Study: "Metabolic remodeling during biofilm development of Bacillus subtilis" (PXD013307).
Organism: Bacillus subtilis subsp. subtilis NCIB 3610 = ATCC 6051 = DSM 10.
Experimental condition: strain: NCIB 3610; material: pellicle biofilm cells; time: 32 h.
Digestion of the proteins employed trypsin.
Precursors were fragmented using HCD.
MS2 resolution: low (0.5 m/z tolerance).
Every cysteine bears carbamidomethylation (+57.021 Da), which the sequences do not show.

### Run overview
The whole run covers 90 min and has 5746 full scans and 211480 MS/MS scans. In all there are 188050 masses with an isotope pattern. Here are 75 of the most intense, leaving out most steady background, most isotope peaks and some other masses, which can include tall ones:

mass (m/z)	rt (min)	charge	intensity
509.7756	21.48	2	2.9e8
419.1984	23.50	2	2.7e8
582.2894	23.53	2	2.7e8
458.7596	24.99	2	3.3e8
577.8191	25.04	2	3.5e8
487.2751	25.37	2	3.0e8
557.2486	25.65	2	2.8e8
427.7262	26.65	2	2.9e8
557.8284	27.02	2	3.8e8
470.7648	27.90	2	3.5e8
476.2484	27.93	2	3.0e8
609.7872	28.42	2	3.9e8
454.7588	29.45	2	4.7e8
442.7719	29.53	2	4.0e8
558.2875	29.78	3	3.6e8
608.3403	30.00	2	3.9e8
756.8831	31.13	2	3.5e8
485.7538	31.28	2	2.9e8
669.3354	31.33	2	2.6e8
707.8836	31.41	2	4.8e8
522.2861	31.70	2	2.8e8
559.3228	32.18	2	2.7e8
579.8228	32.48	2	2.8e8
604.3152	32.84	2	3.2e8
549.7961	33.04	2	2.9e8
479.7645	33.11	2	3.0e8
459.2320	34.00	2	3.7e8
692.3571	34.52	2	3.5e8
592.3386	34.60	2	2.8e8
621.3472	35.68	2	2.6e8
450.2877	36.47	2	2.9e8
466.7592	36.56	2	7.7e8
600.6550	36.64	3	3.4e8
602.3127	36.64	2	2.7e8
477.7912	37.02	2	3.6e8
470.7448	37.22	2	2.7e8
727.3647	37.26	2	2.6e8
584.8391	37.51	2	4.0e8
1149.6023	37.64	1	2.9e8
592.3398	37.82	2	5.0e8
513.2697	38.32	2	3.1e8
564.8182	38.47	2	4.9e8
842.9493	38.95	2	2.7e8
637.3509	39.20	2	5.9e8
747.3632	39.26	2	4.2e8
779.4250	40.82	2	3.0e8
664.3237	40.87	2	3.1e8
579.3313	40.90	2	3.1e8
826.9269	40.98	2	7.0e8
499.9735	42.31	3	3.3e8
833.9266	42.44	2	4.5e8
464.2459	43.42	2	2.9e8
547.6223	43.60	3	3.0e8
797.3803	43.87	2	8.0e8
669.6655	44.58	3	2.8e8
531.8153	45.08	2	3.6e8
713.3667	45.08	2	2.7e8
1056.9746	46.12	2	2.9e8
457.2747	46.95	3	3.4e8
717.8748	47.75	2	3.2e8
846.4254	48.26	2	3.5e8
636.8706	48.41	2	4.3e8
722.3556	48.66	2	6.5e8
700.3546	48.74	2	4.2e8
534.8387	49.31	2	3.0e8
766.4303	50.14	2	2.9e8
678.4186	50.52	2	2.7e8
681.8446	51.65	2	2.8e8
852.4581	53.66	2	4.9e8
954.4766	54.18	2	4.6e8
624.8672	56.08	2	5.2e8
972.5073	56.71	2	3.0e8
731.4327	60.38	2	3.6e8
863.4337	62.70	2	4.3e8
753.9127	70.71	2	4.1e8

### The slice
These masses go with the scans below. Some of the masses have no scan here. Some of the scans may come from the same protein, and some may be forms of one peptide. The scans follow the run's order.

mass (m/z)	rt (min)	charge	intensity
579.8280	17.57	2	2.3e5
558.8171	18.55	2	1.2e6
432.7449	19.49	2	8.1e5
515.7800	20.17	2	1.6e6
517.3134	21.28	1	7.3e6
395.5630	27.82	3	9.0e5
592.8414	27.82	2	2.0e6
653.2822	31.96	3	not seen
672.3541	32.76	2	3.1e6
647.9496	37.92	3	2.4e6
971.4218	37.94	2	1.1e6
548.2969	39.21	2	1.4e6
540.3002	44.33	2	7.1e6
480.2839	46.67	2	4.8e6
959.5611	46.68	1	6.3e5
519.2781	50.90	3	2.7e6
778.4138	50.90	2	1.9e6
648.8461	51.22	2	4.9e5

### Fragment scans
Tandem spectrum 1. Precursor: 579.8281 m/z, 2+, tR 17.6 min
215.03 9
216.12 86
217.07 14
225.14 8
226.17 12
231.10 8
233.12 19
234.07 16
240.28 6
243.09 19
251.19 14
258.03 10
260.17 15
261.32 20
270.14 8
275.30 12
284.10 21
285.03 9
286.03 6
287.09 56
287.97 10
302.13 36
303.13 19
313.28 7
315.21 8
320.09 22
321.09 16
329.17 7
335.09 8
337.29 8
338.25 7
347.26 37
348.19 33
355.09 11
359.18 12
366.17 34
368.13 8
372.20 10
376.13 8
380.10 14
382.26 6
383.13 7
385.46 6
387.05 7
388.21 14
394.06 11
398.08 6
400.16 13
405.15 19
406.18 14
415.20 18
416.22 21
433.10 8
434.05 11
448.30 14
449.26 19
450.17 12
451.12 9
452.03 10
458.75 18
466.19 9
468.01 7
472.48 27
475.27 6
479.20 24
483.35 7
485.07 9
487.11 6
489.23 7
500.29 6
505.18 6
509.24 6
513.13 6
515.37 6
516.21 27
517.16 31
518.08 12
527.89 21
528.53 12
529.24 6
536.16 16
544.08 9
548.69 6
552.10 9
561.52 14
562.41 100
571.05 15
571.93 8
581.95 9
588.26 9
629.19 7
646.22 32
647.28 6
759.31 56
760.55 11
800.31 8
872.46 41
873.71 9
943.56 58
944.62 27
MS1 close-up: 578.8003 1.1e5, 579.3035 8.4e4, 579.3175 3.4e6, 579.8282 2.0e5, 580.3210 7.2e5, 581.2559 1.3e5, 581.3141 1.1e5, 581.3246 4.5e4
Best hit: SQALIENQKK
Est. probability: 0.99
From: Spore coat protein W (cotW, Q08310)
Assigned peaks: b2+ at 216.12, y8+ at 943.56, y6+ at 759.31, b3+ at 287.09, y7+ at 872.46, y5+ at 646.22, y4+ at 517.16, y8+ isotope at 944.62, precursor-H2O++ at 571.05, b4+ at 400.16, y2+ at 275.30, y4+ isotope at 518.08, a4+ at 372.20, b3-NH3+ at 270.14, b4-NH3+ at 383.13, y5-NH3+ at 629.19, y4-NH3+ at 500.29, y5+ isotope at 647.28, b4-H2O+ at 382.26, b5+ at 513.13

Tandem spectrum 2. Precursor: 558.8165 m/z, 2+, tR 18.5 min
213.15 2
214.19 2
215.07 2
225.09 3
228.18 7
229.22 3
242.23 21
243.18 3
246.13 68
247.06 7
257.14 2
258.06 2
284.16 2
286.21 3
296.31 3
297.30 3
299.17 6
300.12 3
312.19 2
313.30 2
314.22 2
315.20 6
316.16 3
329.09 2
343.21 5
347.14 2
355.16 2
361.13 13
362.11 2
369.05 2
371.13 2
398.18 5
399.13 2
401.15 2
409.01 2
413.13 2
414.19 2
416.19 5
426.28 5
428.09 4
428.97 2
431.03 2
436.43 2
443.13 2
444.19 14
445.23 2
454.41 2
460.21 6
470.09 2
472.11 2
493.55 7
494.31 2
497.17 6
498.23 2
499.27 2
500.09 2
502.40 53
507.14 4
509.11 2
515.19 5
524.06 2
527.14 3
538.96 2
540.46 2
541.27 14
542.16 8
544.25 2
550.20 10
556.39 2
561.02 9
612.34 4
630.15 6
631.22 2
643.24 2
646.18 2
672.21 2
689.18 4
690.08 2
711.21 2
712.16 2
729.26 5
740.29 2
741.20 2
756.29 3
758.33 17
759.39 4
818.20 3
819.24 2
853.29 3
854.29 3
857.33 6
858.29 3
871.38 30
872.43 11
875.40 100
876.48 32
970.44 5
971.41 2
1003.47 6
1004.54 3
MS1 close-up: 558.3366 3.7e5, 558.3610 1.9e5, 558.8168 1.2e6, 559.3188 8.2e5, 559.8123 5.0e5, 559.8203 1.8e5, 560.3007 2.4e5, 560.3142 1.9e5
Best hit: IKGEQTVDVK
Est. probability: 0.99
From: Putative efflux system component YhbJ (yhbJ, O31593)
Assigned peaks: y8+ at 875.40, y2+ at 246.13, y9++ at 502.40, y8+ isotope at 876.48, b8+ at 871.38, b2+ at 242.23, y3+ at 361.13, b8+ isotope at 872.43, y2-H2O+ at 228.18, y9+ at 1003.47, b3+ at 299.17, y4+ at 460.21, y8-H2O+ at 857.33, y3-H2O+ at 343.21, b9+ at 970.44, b7+ at 756.29, b2-NH3+ at 225.09, b8-NH3+ at 854.29, b8-H2O+ at 853.29, y9+ isotope at 1004.54, y5-NH3+ at 544.25, b9+ isotope at 971.41, y3+ isotope at 362.11

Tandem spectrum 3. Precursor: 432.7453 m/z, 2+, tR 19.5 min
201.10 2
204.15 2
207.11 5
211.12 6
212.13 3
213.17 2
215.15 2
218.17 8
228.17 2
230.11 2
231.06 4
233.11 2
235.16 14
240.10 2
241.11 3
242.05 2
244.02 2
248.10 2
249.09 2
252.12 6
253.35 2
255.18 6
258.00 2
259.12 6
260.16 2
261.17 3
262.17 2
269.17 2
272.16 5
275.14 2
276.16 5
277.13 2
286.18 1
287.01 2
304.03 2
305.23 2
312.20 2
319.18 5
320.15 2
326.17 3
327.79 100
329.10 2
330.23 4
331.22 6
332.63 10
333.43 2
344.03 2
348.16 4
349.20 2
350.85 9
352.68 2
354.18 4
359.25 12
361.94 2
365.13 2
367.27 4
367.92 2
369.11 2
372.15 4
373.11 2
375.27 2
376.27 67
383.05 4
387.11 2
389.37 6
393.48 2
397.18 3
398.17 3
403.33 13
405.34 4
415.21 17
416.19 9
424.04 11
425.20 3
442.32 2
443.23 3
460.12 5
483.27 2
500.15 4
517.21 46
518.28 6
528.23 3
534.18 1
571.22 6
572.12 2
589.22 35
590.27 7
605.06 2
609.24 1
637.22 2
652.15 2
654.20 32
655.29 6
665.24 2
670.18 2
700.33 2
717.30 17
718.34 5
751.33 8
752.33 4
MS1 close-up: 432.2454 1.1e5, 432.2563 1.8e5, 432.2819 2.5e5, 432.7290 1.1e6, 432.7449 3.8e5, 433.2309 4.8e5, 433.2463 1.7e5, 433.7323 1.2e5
Best hit: FKEELAK
Est. probability: 0.99
From: Spore coat protein W (cotW, Q08310)
Assigned peaks: b4-NH3+ at 517.21, y5+ at 589.22, y6+ at 717.30, y6++ at 359.25, precursor-H2O++ at 424.04, y2+ at 218.17, y5+ isotope at 590.27, b2-NH3+ at 259.12, b4-NH3+ isotope at 518.28, y3+ at 331.22, y5-H2O+ at 571.22, b2+ at 276.16, y5-H2O+ isotope at 572.12

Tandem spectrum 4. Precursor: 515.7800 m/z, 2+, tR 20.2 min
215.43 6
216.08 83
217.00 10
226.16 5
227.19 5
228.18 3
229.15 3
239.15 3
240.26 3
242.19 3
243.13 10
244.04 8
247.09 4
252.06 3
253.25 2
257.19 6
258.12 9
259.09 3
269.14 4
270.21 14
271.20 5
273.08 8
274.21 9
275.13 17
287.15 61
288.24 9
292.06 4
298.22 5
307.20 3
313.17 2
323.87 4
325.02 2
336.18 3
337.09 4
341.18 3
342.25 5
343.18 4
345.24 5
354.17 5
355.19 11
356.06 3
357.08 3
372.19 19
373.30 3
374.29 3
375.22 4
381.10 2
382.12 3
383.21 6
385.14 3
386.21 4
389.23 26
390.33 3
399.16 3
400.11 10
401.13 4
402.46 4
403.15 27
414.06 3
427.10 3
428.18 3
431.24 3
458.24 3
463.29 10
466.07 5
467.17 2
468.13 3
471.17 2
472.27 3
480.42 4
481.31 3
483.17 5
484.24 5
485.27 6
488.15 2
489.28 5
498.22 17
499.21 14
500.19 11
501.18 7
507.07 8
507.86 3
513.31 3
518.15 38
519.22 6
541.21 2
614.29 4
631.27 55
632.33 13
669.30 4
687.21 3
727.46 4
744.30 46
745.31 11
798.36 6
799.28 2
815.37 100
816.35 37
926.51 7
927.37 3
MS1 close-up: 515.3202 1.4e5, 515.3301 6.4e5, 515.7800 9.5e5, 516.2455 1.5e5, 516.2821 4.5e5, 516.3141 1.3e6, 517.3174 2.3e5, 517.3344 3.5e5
Compared with scan 1, this peptide measures about 128.10 Da lighter. The peaks in common include that scan's b2+, b3+, b4+ and b5+. Shifted by that mass: that scan's y4+ to 389.23 (y3+ here), y5+ to 518.15 (y4+ here), y6+ to 631.27 (y5+ here), y7+ to 744.30 (y6+ here), y8+ to 815.37 (y7+ here).
Best hit: SQALIENQK
Est. probability: 0.99
From: Spore coat protein W (cotW, Q08310)
Assigned peaks: y7+ at 815.37, b2+ at 216.08, b3+ at 287.15, y5+ at 631.27, y6+ at 744.30, y4+ at 518.15, y7+ isotope at 816.35, y3+ at 389.23, a4+ or y3-NH3+ at 372.19, y2+ at 275.13, y5+ isotope at 632.33, y6+ isotope at 745.31, y8-H2O++ at 463.29, b4+ at 400.11, y2-NH3+ at 258.12, y7-NH3+ at 798.36, y4+ isotope at 519.22, b3-H2O+ at 269.14, b4-H2O+ at 382.12, y3+ isotope at 390.33, b5+ at 513.31, y7-NH3+ isotope at 799.28

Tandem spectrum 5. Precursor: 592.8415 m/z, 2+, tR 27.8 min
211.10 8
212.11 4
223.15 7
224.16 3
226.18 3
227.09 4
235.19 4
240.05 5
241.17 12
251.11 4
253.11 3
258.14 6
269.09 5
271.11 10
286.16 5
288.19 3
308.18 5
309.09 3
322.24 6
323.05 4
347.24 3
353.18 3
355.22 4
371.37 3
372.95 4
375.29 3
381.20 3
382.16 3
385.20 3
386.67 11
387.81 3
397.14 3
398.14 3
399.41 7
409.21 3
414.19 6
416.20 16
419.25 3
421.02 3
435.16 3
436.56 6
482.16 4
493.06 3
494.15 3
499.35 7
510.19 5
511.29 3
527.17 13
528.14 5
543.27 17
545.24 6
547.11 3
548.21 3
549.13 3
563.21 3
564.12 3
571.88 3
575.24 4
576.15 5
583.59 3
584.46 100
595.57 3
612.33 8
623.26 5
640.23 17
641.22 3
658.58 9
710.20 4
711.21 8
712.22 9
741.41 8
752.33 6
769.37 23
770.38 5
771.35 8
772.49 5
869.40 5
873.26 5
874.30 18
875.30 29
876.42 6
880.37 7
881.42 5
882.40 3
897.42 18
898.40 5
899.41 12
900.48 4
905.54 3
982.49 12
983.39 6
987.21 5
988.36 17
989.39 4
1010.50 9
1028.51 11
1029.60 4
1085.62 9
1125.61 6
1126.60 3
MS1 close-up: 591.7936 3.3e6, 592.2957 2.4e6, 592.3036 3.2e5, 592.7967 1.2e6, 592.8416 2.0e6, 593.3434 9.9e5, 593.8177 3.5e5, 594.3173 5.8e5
Best hit: REQLIEQIR
Est. probability: 0.99
From: Spore coat protein W (cotW, Q08310)
Assigned peaks: b6+ at 769.37, b7+ at 897.42, b5+ at 640.23, y3+ at 416.20, b4+ at 527.17, y7+ at 899.41, a8+ at 982.49, y6++ at 386.67, y8+ at 1028.51, y2-NH3+ at 271.11, b8+ at 1010.50, y6+ at 771.35, b7-NH3+ at 880.37, a2+ at 258.14, b3+ at 414.19, b6-NH3+ at 752.33, y4+ at 545.24, b4-NH3+ at 510.19, b5-NH3+ at 623.26, b2-NH3+ at 269.09, b2+ at 286.16, b6+ isotope at 770.38, b7+ isotope at 898.40, y8+ isotope at 1029.60, y7+ isotope at 900.48, y2+ at 288.19, b3-NH3+ at 397.14

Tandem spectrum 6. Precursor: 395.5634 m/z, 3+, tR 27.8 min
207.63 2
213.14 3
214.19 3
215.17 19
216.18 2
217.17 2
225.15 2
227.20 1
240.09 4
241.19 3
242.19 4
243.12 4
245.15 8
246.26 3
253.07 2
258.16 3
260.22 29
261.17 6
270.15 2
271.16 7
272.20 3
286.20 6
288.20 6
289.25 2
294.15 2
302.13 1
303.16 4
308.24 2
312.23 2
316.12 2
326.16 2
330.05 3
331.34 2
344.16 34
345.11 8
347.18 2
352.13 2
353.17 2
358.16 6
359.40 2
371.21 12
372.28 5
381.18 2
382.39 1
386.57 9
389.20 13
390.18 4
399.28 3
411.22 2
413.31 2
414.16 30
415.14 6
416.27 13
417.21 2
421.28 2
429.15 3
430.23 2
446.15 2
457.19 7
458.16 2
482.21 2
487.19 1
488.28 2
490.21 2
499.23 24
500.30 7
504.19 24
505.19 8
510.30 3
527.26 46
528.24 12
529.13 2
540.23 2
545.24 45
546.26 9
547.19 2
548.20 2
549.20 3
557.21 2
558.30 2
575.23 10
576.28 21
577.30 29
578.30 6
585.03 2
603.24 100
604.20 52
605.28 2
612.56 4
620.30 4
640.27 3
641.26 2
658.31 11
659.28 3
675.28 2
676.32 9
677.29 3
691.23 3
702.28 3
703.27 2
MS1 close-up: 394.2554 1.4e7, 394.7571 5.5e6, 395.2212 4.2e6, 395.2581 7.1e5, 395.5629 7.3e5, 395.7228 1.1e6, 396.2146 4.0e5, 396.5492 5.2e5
The same neutral mass as scan 5, at another charge and at about the same time. Recurring here: scan 5's b2+, b3+, b4+, y2+, y3+, y4+ and y6++.
Best hit: REQLIEQIR
Est. probability: 0.99
From: Spore coat protein W (cotW, Q08310)
Assigned peaks: b4+ at 527.26, y4+ at 545.24, b3+ at 414.16, y3+ at 416.27, b4+ isotope at 528.24, y5+ at 658.31, y4+ isotope at 546.26, y6++ at 386.57, b3+ isotope at 415.14, b2+ at 286.20, y2+ at 288.20, y5+ isotope at 659.28, a2+ at 258.16, y3+ isotope at 417.21

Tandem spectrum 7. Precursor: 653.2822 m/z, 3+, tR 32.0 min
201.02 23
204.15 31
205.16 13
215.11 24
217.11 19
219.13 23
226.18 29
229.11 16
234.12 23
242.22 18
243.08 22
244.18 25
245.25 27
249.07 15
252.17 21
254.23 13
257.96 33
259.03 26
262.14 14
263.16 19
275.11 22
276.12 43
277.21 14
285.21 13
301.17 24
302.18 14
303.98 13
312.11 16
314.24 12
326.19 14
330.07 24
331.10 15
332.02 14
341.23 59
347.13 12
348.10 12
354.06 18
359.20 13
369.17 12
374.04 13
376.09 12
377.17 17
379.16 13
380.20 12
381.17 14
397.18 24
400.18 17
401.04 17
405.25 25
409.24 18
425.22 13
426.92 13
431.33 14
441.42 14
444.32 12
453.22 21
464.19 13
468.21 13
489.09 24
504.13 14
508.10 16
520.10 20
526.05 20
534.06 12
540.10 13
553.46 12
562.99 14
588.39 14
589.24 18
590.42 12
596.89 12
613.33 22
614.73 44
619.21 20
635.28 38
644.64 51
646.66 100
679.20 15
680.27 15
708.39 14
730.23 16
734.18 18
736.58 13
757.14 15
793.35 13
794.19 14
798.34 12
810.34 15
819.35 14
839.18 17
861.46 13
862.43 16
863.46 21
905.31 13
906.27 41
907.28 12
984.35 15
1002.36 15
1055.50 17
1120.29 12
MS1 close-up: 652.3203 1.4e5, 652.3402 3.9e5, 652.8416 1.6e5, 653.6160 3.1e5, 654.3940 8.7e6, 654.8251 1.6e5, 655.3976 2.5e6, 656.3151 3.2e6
Best hit: FAGEFDPQYM(+15.99)HVDEEK
Est. probability: 0.98
From: Uncharacterized protein YdeM (ydeM, P96670)
Assigned peaks: y10++ at 646.66, y2+ or b3+ at 276.12, b15++ or y15++ at 906.27, y3+ at 405.25, b2+ at 219.13, y5+ at 619.21, b9+ at 1055.50

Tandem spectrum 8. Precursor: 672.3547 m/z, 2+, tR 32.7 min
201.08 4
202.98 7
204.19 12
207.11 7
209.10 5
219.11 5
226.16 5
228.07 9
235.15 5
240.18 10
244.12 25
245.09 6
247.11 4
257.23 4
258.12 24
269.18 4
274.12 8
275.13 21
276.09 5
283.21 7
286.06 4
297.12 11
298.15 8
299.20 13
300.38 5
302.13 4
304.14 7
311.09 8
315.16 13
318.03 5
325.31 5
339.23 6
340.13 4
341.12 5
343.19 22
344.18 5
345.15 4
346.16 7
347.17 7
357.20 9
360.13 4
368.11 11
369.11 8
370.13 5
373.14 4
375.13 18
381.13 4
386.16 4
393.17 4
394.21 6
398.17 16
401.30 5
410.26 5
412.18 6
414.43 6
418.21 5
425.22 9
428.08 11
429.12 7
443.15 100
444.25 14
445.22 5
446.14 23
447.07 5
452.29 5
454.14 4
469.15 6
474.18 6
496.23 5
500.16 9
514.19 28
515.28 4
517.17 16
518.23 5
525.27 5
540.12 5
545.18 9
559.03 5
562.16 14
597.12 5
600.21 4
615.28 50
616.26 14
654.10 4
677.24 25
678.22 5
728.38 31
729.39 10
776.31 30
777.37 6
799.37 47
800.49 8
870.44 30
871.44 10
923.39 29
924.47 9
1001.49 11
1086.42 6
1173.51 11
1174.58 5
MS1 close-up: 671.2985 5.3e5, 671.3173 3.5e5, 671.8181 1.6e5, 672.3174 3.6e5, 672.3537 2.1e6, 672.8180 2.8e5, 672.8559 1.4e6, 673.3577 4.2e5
Best hit: VAGDMAAITAPAAGK
Est. probability: 0.99
From: Putative efflux system component YhbJ (yhbJ, O31593)
Assigned peaks: y5+ at 443.15, y7+ at 615.28, y9+ at 799.37, y8+ at 728.38, y10+ at 870.44, y6+ at 514.19, y3-NH3+ at 258.12, a5+ at 446.14, b4+ at 343.19, y3+ at 275.13, a6+ at 517.17, y5+ isotope at 444.25, b7+ at 616.26, a4+ at 315.16, y2+ at 204.19, y13+ at 1173.51, y11+ at 1001.49, y10+ isotope at 871.44, b3+ at 228.07, b6+ at 545.18, y5-H2O+ at 425.22, y9+ isotope at 800.49, y4+ at 346.16, b5+ at 474.18, y6-H2O+ at 496.23, y13+ isotope at 1174.58, y6+ isotope at 515.28

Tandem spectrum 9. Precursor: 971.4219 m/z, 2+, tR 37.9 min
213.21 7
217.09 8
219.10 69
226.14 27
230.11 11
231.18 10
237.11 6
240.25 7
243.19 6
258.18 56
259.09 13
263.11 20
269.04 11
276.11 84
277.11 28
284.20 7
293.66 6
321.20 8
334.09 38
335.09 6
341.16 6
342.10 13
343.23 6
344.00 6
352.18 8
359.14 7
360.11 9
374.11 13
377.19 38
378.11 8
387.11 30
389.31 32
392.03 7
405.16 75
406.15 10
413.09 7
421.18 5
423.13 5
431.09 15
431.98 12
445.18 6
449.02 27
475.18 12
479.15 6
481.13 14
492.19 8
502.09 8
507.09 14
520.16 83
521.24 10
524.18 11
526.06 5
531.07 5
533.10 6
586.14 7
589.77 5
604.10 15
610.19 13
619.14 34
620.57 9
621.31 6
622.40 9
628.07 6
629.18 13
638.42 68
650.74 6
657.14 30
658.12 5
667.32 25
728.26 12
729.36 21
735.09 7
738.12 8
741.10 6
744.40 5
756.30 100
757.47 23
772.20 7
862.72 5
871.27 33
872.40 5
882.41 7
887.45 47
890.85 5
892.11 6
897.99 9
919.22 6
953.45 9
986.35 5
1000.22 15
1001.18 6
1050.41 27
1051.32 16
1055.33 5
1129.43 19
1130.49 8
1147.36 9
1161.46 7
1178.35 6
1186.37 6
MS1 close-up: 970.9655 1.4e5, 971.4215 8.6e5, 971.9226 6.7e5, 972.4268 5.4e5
Relative to scan 7, the neutral mass is about 16.00 Da lighter. Shared peaks include that scan's b2+, b9+ and y5+. Shifted by that mass, divided by the ion's charge: that scan's y10++ to 638.42.
Best hit: FAGEFDPQYMHVDEEK
Est. probability: 0.99
From: Uncharacterized protein YdeM (ydeM, P96670)
Assigned peaks: y6+ at 756.30, y2+ or b3+ at 276.11, y4+ at 520.16, y3+ or b4+ at 405.16, b2+ at 219.10, y10++ at 638.42, y7+ at 887.45, a4+ at 377.19, y5+ at 619.14, b4-H2O+ or y3-H2O+ at 387.11, y8+ at 1050.41, b6+ at 667.32, y6+ isotope at 757.47, y8+ isotope at 1051.32, a5+ at 524.18, y4+ isotope at 521.24, y15++ at 897.99, y4-H2O+ at 502.09, y9-NH3+ at 1161.46, b10+ at 1186.37, y9++ at 589.77, b9+ at 1055.33

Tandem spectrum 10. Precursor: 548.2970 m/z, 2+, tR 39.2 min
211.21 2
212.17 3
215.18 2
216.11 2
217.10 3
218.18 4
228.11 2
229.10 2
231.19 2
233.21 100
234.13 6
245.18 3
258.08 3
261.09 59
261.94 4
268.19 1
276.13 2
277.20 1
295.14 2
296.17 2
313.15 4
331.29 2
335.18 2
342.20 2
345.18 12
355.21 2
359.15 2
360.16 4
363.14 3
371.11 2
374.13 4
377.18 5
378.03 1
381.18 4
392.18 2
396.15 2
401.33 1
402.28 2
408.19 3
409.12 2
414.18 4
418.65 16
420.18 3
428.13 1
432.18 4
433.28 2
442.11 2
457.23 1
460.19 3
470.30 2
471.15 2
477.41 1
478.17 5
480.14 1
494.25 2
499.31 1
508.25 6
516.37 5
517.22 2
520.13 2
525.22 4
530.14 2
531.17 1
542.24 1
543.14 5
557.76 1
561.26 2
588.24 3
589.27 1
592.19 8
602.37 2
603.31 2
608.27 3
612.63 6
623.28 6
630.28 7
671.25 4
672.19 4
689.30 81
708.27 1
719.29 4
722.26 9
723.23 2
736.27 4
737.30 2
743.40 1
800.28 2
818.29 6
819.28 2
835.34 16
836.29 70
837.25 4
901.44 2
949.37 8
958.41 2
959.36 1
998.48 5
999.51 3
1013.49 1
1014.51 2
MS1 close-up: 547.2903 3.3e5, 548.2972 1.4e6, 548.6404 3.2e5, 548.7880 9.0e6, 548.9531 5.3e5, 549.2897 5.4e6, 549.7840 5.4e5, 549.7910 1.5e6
Best hit: M(+15.99)LVQNIFSK
Est. probability: 0.99
From: Spore coat protein W (cotW, Q08310)
Assigned peaks: a2+ at 233.21, b2+ at 261.09, y7+ at 835.34, y7++ at 418.65, b8+ at 949.37, y2+ at 234.13, y6+ at 736.27, b3+ at 360.16, y6-NH3+ at 719.29, y3+ at 381.18, y3-H2O+ at 363.14, a4+ at 460.19, y2-NH3+ at 217.10, y5+ at 608.27, b3-H2O+ at 342.20, y6+ isotope at 737.30

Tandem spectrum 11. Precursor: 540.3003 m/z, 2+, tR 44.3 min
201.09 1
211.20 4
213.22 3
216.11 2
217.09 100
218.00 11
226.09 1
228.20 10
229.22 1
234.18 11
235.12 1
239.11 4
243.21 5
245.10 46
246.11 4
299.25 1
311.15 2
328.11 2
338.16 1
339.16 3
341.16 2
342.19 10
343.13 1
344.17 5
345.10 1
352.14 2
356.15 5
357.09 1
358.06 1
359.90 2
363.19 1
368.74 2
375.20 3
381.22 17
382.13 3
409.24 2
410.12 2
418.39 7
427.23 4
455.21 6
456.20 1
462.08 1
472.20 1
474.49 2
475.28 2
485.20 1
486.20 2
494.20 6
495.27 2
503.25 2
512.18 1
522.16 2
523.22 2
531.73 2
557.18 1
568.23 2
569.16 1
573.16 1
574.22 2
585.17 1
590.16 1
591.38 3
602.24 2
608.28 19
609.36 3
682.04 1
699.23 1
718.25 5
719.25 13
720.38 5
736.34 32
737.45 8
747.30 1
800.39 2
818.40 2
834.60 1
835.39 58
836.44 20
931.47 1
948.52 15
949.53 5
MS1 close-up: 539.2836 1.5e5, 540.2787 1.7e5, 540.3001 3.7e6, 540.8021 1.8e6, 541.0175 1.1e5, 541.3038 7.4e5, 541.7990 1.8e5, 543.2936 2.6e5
Against scan 10, the neutral mass is about 15.99 Da lighter. Shared peaks include that scan's y2+, y3+, y5+, y6+, y7+ and y7++. Moved by the same mass: that scan's b2+ to 245.10, b3+ to 344.17.
Best hit: MLVQNIFSK
Est. probability: 0.99
From: Spore coat protein W (cotW, Q08310)
Assigned peaks: a2+ at 217.09, y7+ at 835.39, b2+ at 245.10, y6+ at 736.34, y7+ isotope at 836.44, y5+ at 608.28, y3+ at 381.22, y8+ at 948.52, y6-NH3+ at 719.25, y2+ at 234.18, y6+ isotope at 737.45, y7++ at 418.39, b4-NH3+ at 455.21, y4+ at 494.20, y8+ isotope at 949.53, y6-NH3+ isotope at 720.38, b3+ at 344.17, y3+ isotope at 382.13, y5+ isotope at 609.36, y5-NH3+ at 591.38, y4+ isotope at 495.27, y2-H2O+ at 216.11, b5-H2O+ at 568.23, b4-NH3+ isotope at 456.20

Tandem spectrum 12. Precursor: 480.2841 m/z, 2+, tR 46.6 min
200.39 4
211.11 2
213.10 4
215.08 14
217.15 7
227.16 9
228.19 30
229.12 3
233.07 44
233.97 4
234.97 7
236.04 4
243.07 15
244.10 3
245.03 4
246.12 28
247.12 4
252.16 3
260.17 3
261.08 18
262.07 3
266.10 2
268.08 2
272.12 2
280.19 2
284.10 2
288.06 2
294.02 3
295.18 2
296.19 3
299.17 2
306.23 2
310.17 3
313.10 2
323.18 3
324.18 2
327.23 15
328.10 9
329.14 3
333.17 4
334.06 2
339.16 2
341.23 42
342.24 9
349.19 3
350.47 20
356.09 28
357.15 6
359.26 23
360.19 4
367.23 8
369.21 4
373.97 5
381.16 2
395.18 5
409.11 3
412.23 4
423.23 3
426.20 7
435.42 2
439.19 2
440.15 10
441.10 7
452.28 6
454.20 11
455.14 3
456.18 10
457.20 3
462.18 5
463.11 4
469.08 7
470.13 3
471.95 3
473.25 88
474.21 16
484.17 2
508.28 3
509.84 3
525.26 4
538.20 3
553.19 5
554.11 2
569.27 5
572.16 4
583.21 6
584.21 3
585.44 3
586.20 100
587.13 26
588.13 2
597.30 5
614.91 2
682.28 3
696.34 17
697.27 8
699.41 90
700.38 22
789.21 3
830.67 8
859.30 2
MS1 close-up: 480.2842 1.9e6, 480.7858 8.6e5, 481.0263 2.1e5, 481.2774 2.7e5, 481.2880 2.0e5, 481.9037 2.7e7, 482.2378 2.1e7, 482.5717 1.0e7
Best hit: EMLLNLVK
Est. probability: 0.99
From: Spore coat protein W (cotW, Q08310)
Assigned peaks: y5+ at 586.20, y6+ at 699.41, y4+ at 473.25, a2+ at 233.07, y3-H2O+ at 341.23, y2-H2O+ at 228.19, y2+ at 246.12, b3-H2O+ at 356.09, y5+ isotope at 587.13, y3+ at 359.26, y6+ isotope at 700.38, y6++ at 350.47, b2+ at 261.08, b6-H2O+ at 696.34, y4+ isotope at 474.21, b2-H2O+ at 243.07, y4-NH3+ at 456.18, b5-H2O+ at 583.21, b3-H2O+ isotope at 357.15, y5-NH3+ at 569.27, y3+ isotope at 360.19, y4-NH3+ isotope at 457.20

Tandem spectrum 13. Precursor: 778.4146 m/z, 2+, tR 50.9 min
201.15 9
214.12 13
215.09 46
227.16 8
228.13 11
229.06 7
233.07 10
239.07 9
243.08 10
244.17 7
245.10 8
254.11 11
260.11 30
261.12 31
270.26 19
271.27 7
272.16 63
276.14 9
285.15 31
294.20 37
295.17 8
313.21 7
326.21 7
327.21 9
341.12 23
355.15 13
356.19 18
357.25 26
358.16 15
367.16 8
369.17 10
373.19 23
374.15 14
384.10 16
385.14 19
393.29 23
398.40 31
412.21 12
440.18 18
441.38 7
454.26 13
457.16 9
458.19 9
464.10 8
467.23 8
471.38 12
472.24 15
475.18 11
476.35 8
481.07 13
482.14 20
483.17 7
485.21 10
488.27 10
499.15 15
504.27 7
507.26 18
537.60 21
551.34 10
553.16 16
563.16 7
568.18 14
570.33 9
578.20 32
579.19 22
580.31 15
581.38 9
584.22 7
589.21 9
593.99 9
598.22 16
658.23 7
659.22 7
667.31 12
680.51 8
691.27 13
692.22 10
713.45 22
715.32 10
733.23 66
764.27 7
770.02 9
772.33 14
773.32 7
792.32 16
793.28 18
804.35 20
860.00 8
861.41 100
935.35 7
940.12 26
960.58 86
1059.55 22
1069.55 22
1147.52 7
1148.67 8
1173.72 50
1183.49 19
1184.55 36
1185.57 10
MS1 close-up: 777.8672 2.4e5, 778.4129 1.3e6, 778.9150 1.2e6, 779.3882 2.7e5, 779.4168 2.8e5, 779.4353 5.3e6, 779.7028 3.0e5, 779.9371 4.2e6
Best hit: MKLDEFTIGQVFK
Est. probability: 0.99
From: Uncharacterized protein YdeM (ydeM, P96670)
Assigned peaks: y2+ at 294.20, y5+ at 578.20, b2+ at 260.11, b3+ at 373.19, y3+ at 393.29, y10+ at 1183.49, b3-NH3+ at 356.19, y7+ at 792.32, b3-H2O+ at 355.15, y6+ at 691.27, b4+ at 488.27, b2-NH3+ at 243.08, a5+ at 589.21, y2-H2O+ at 276.14, b6+ at 764.27, y4-NH3+ at 504.27

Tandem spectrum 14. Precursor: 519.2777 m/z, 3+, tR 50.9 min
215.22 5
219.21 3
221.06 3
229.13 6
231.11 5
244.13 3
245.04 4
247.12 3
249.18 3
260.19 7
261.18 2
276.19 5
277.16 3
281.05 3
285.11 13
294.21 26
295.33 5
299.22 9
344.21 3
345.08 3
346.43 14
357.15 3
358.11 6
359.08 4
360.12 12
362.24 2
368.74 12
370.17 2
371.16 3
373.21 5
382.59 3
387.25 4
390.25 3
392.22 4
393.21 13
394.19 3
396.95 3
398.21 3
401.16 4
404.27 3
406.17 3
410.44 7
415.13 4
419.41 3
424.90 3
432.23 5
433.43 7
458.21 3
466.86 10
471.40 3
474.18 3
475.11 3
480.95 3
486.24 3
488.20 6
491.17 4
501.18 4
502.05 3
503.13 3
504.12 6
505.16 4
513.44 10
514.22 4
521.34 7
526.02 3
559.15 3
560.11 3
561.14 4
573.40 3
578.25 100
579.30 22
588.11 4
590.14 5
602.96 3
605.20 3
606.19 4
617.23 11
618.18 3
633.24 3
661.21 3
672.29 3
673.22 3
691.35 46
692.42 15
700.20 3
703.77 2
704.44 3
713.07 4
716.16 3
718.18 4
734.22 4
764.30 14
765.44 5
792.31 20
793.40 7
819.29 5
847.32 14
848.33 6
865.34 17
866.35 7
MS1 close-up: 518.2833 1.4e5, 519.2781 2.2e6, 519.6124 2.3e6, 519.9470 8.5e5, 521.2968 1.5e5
The same neutral mass as scan 13, at another charge and at about the same time. The peaks in common include scan 13's b3+, b4+, b6+, y2+, y3+, y5+, y6+ and y7+.
Best hit: MKLDEFTIGQVFK
Est. probability: 0.99
From: Uncharacterized protein YdeM (ydeM, P96670)
Assigned peaks: y5+ at 578.25, y6+ at 691.35, y2+ at 294.21, y5+ isotope at 579.30, y7+ at 792.31, b7+ at 865.34, y6+ isotope at 692.42, b7-H2O+ at 847.32, y6++ at 346.43, b6+ at 764.30, y3+ at 393.21, b5+ at 617.23, precursor-H2O+++ at 513.44, y7+ isotope at 793.40, b7+ isotope at 866.35, y4+ at 521.34, b4+ at 488.20, b6+ isotope at 765.44, b3+ at 373.21, y3+ isotope at 394.19, b5+ isotope at 618.18

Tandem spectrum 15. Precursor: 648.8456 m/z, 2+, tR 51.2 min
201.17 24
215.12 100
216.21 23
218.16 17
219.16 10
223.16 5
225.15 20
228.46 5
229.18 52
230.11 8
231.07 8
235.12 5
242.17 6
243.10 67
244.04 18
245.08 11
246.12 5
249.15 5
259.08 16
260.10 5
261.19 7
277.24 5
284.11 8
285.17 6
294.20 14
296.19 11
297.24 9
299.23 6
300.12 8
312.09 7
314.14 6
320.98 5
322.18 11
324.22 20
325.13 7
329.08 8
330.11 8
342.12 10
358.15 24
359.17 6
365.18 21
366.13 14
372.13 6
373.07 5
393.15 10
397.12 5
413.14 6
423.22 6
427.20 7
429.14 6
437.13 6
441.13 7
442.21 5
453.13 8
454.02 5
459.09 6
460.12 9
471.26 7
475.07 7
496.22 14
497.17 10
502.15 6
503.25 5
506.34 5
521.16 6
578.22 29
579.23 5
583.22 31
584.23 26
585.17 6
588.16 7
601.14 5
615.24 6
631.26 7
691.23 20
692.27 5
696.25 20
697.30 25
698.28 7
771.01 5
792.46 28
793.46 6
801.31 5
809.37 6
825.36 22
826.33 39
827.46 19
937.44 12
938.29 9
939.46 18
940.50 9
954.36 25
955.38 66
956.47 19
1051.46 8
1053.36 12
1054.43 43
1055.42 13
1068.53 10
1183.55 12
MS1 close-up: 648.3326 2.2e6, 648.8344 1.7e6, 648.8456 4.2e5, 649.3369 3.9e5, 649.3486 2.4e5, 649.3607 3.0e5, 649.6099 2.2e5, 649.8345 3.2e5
Compared with scan 14, this peptide measures about 259.13 Da lighter. Shared peaks include scan 14's y2+, y3+, y4+, y5+, y6+ and y7+. Moved by the same mass: that scan's b4+ to 229.18 (b2+ here), b5+ to 358.15 (b3+ here).
Best hit: LDEFTIGQVFK
Est. probability: 0.99
From: Uncharacterized protein YdeM (ydeM, P96670)
Assigned peaks: b2+ at 229.18, y10-H2O++ at 583.22, y5+ at 578.22, y7+ at 792.46, a2+ at 201.17, b3+ at 358.15, y6+ at 691.23, y8+ at 939.46, y2+ at 294.20, y10+ at 1183.55, y9+ at 1068.53, y3+ at 393.15, y8+ isotope at 940.50, y9-NH3+ at 1051.46, b5-H2O+ at 588.16, b3+ isotope at 359.17, y7+ isotope at 793.46, y4+ at 521.16, y5+ isotope at 579.23, y6+ isotope at 692.27

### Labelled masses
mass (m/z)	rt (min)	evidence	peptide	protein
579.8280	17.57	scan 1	SQALIENQKK	cotW
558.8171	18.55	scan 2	IKGEQTVDVK	yhbJ
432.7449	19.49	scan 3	FKEELAK	cotW
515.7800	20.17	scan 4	SQALIENQK	cotW
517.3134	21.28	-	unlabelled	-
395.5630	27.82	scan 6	REQLIEQIR	cotW
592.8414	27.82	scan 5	REQLIEQIR	cotW
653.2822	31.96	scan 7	FAGEFDPQYM(+15.99)HVDEEK	ydeM
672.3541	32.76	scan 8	VAGDMAAITAPAAGK	yhbJ
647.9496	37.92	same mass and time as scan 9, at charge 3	FAGEFDPQYMHVDEEK	ydeM
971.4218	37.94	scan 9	FAGEFDPQYMHVDEEK	ydeM
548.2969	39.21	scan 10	M(+15.99)LVQNIFSK	cotW
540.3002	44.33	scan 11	MLVQNIFSK	cotW
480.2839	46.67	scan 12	EMLLNLVK	cotW
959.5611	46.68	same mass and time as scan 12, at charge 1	EMLLNLVK	cotW
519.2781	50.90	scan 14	MKLDEFTIGQVFK	ydeM
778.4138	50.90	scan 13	MKLDEFTIGQVFK	ydeM
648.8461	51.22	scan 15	LDEFTIGQVFK	ydeM

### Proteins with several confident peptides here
- Scans 1, 3, 4, 5, 6, 10, 11 and 12: 6 peptides of Spore coat protein W (cotW, Q08310). These scans cover residues 7-13, 23-31, 48-55, 61-70 and 89-97 of its 105 residues.
- Scans 2 and 8: 2 peptides of Putative efflux system component YhbJ (yhbJ, O31593). These scans cover residues 53-67 and 88-97 of its 221 residues.
- Scans 7, 9, 13, 14 and 15: 3 peptides of Uncharacterized protein YdeM (ydeM, P96670). These scans cover residues 1-13 and 27-42 of its 141 residues.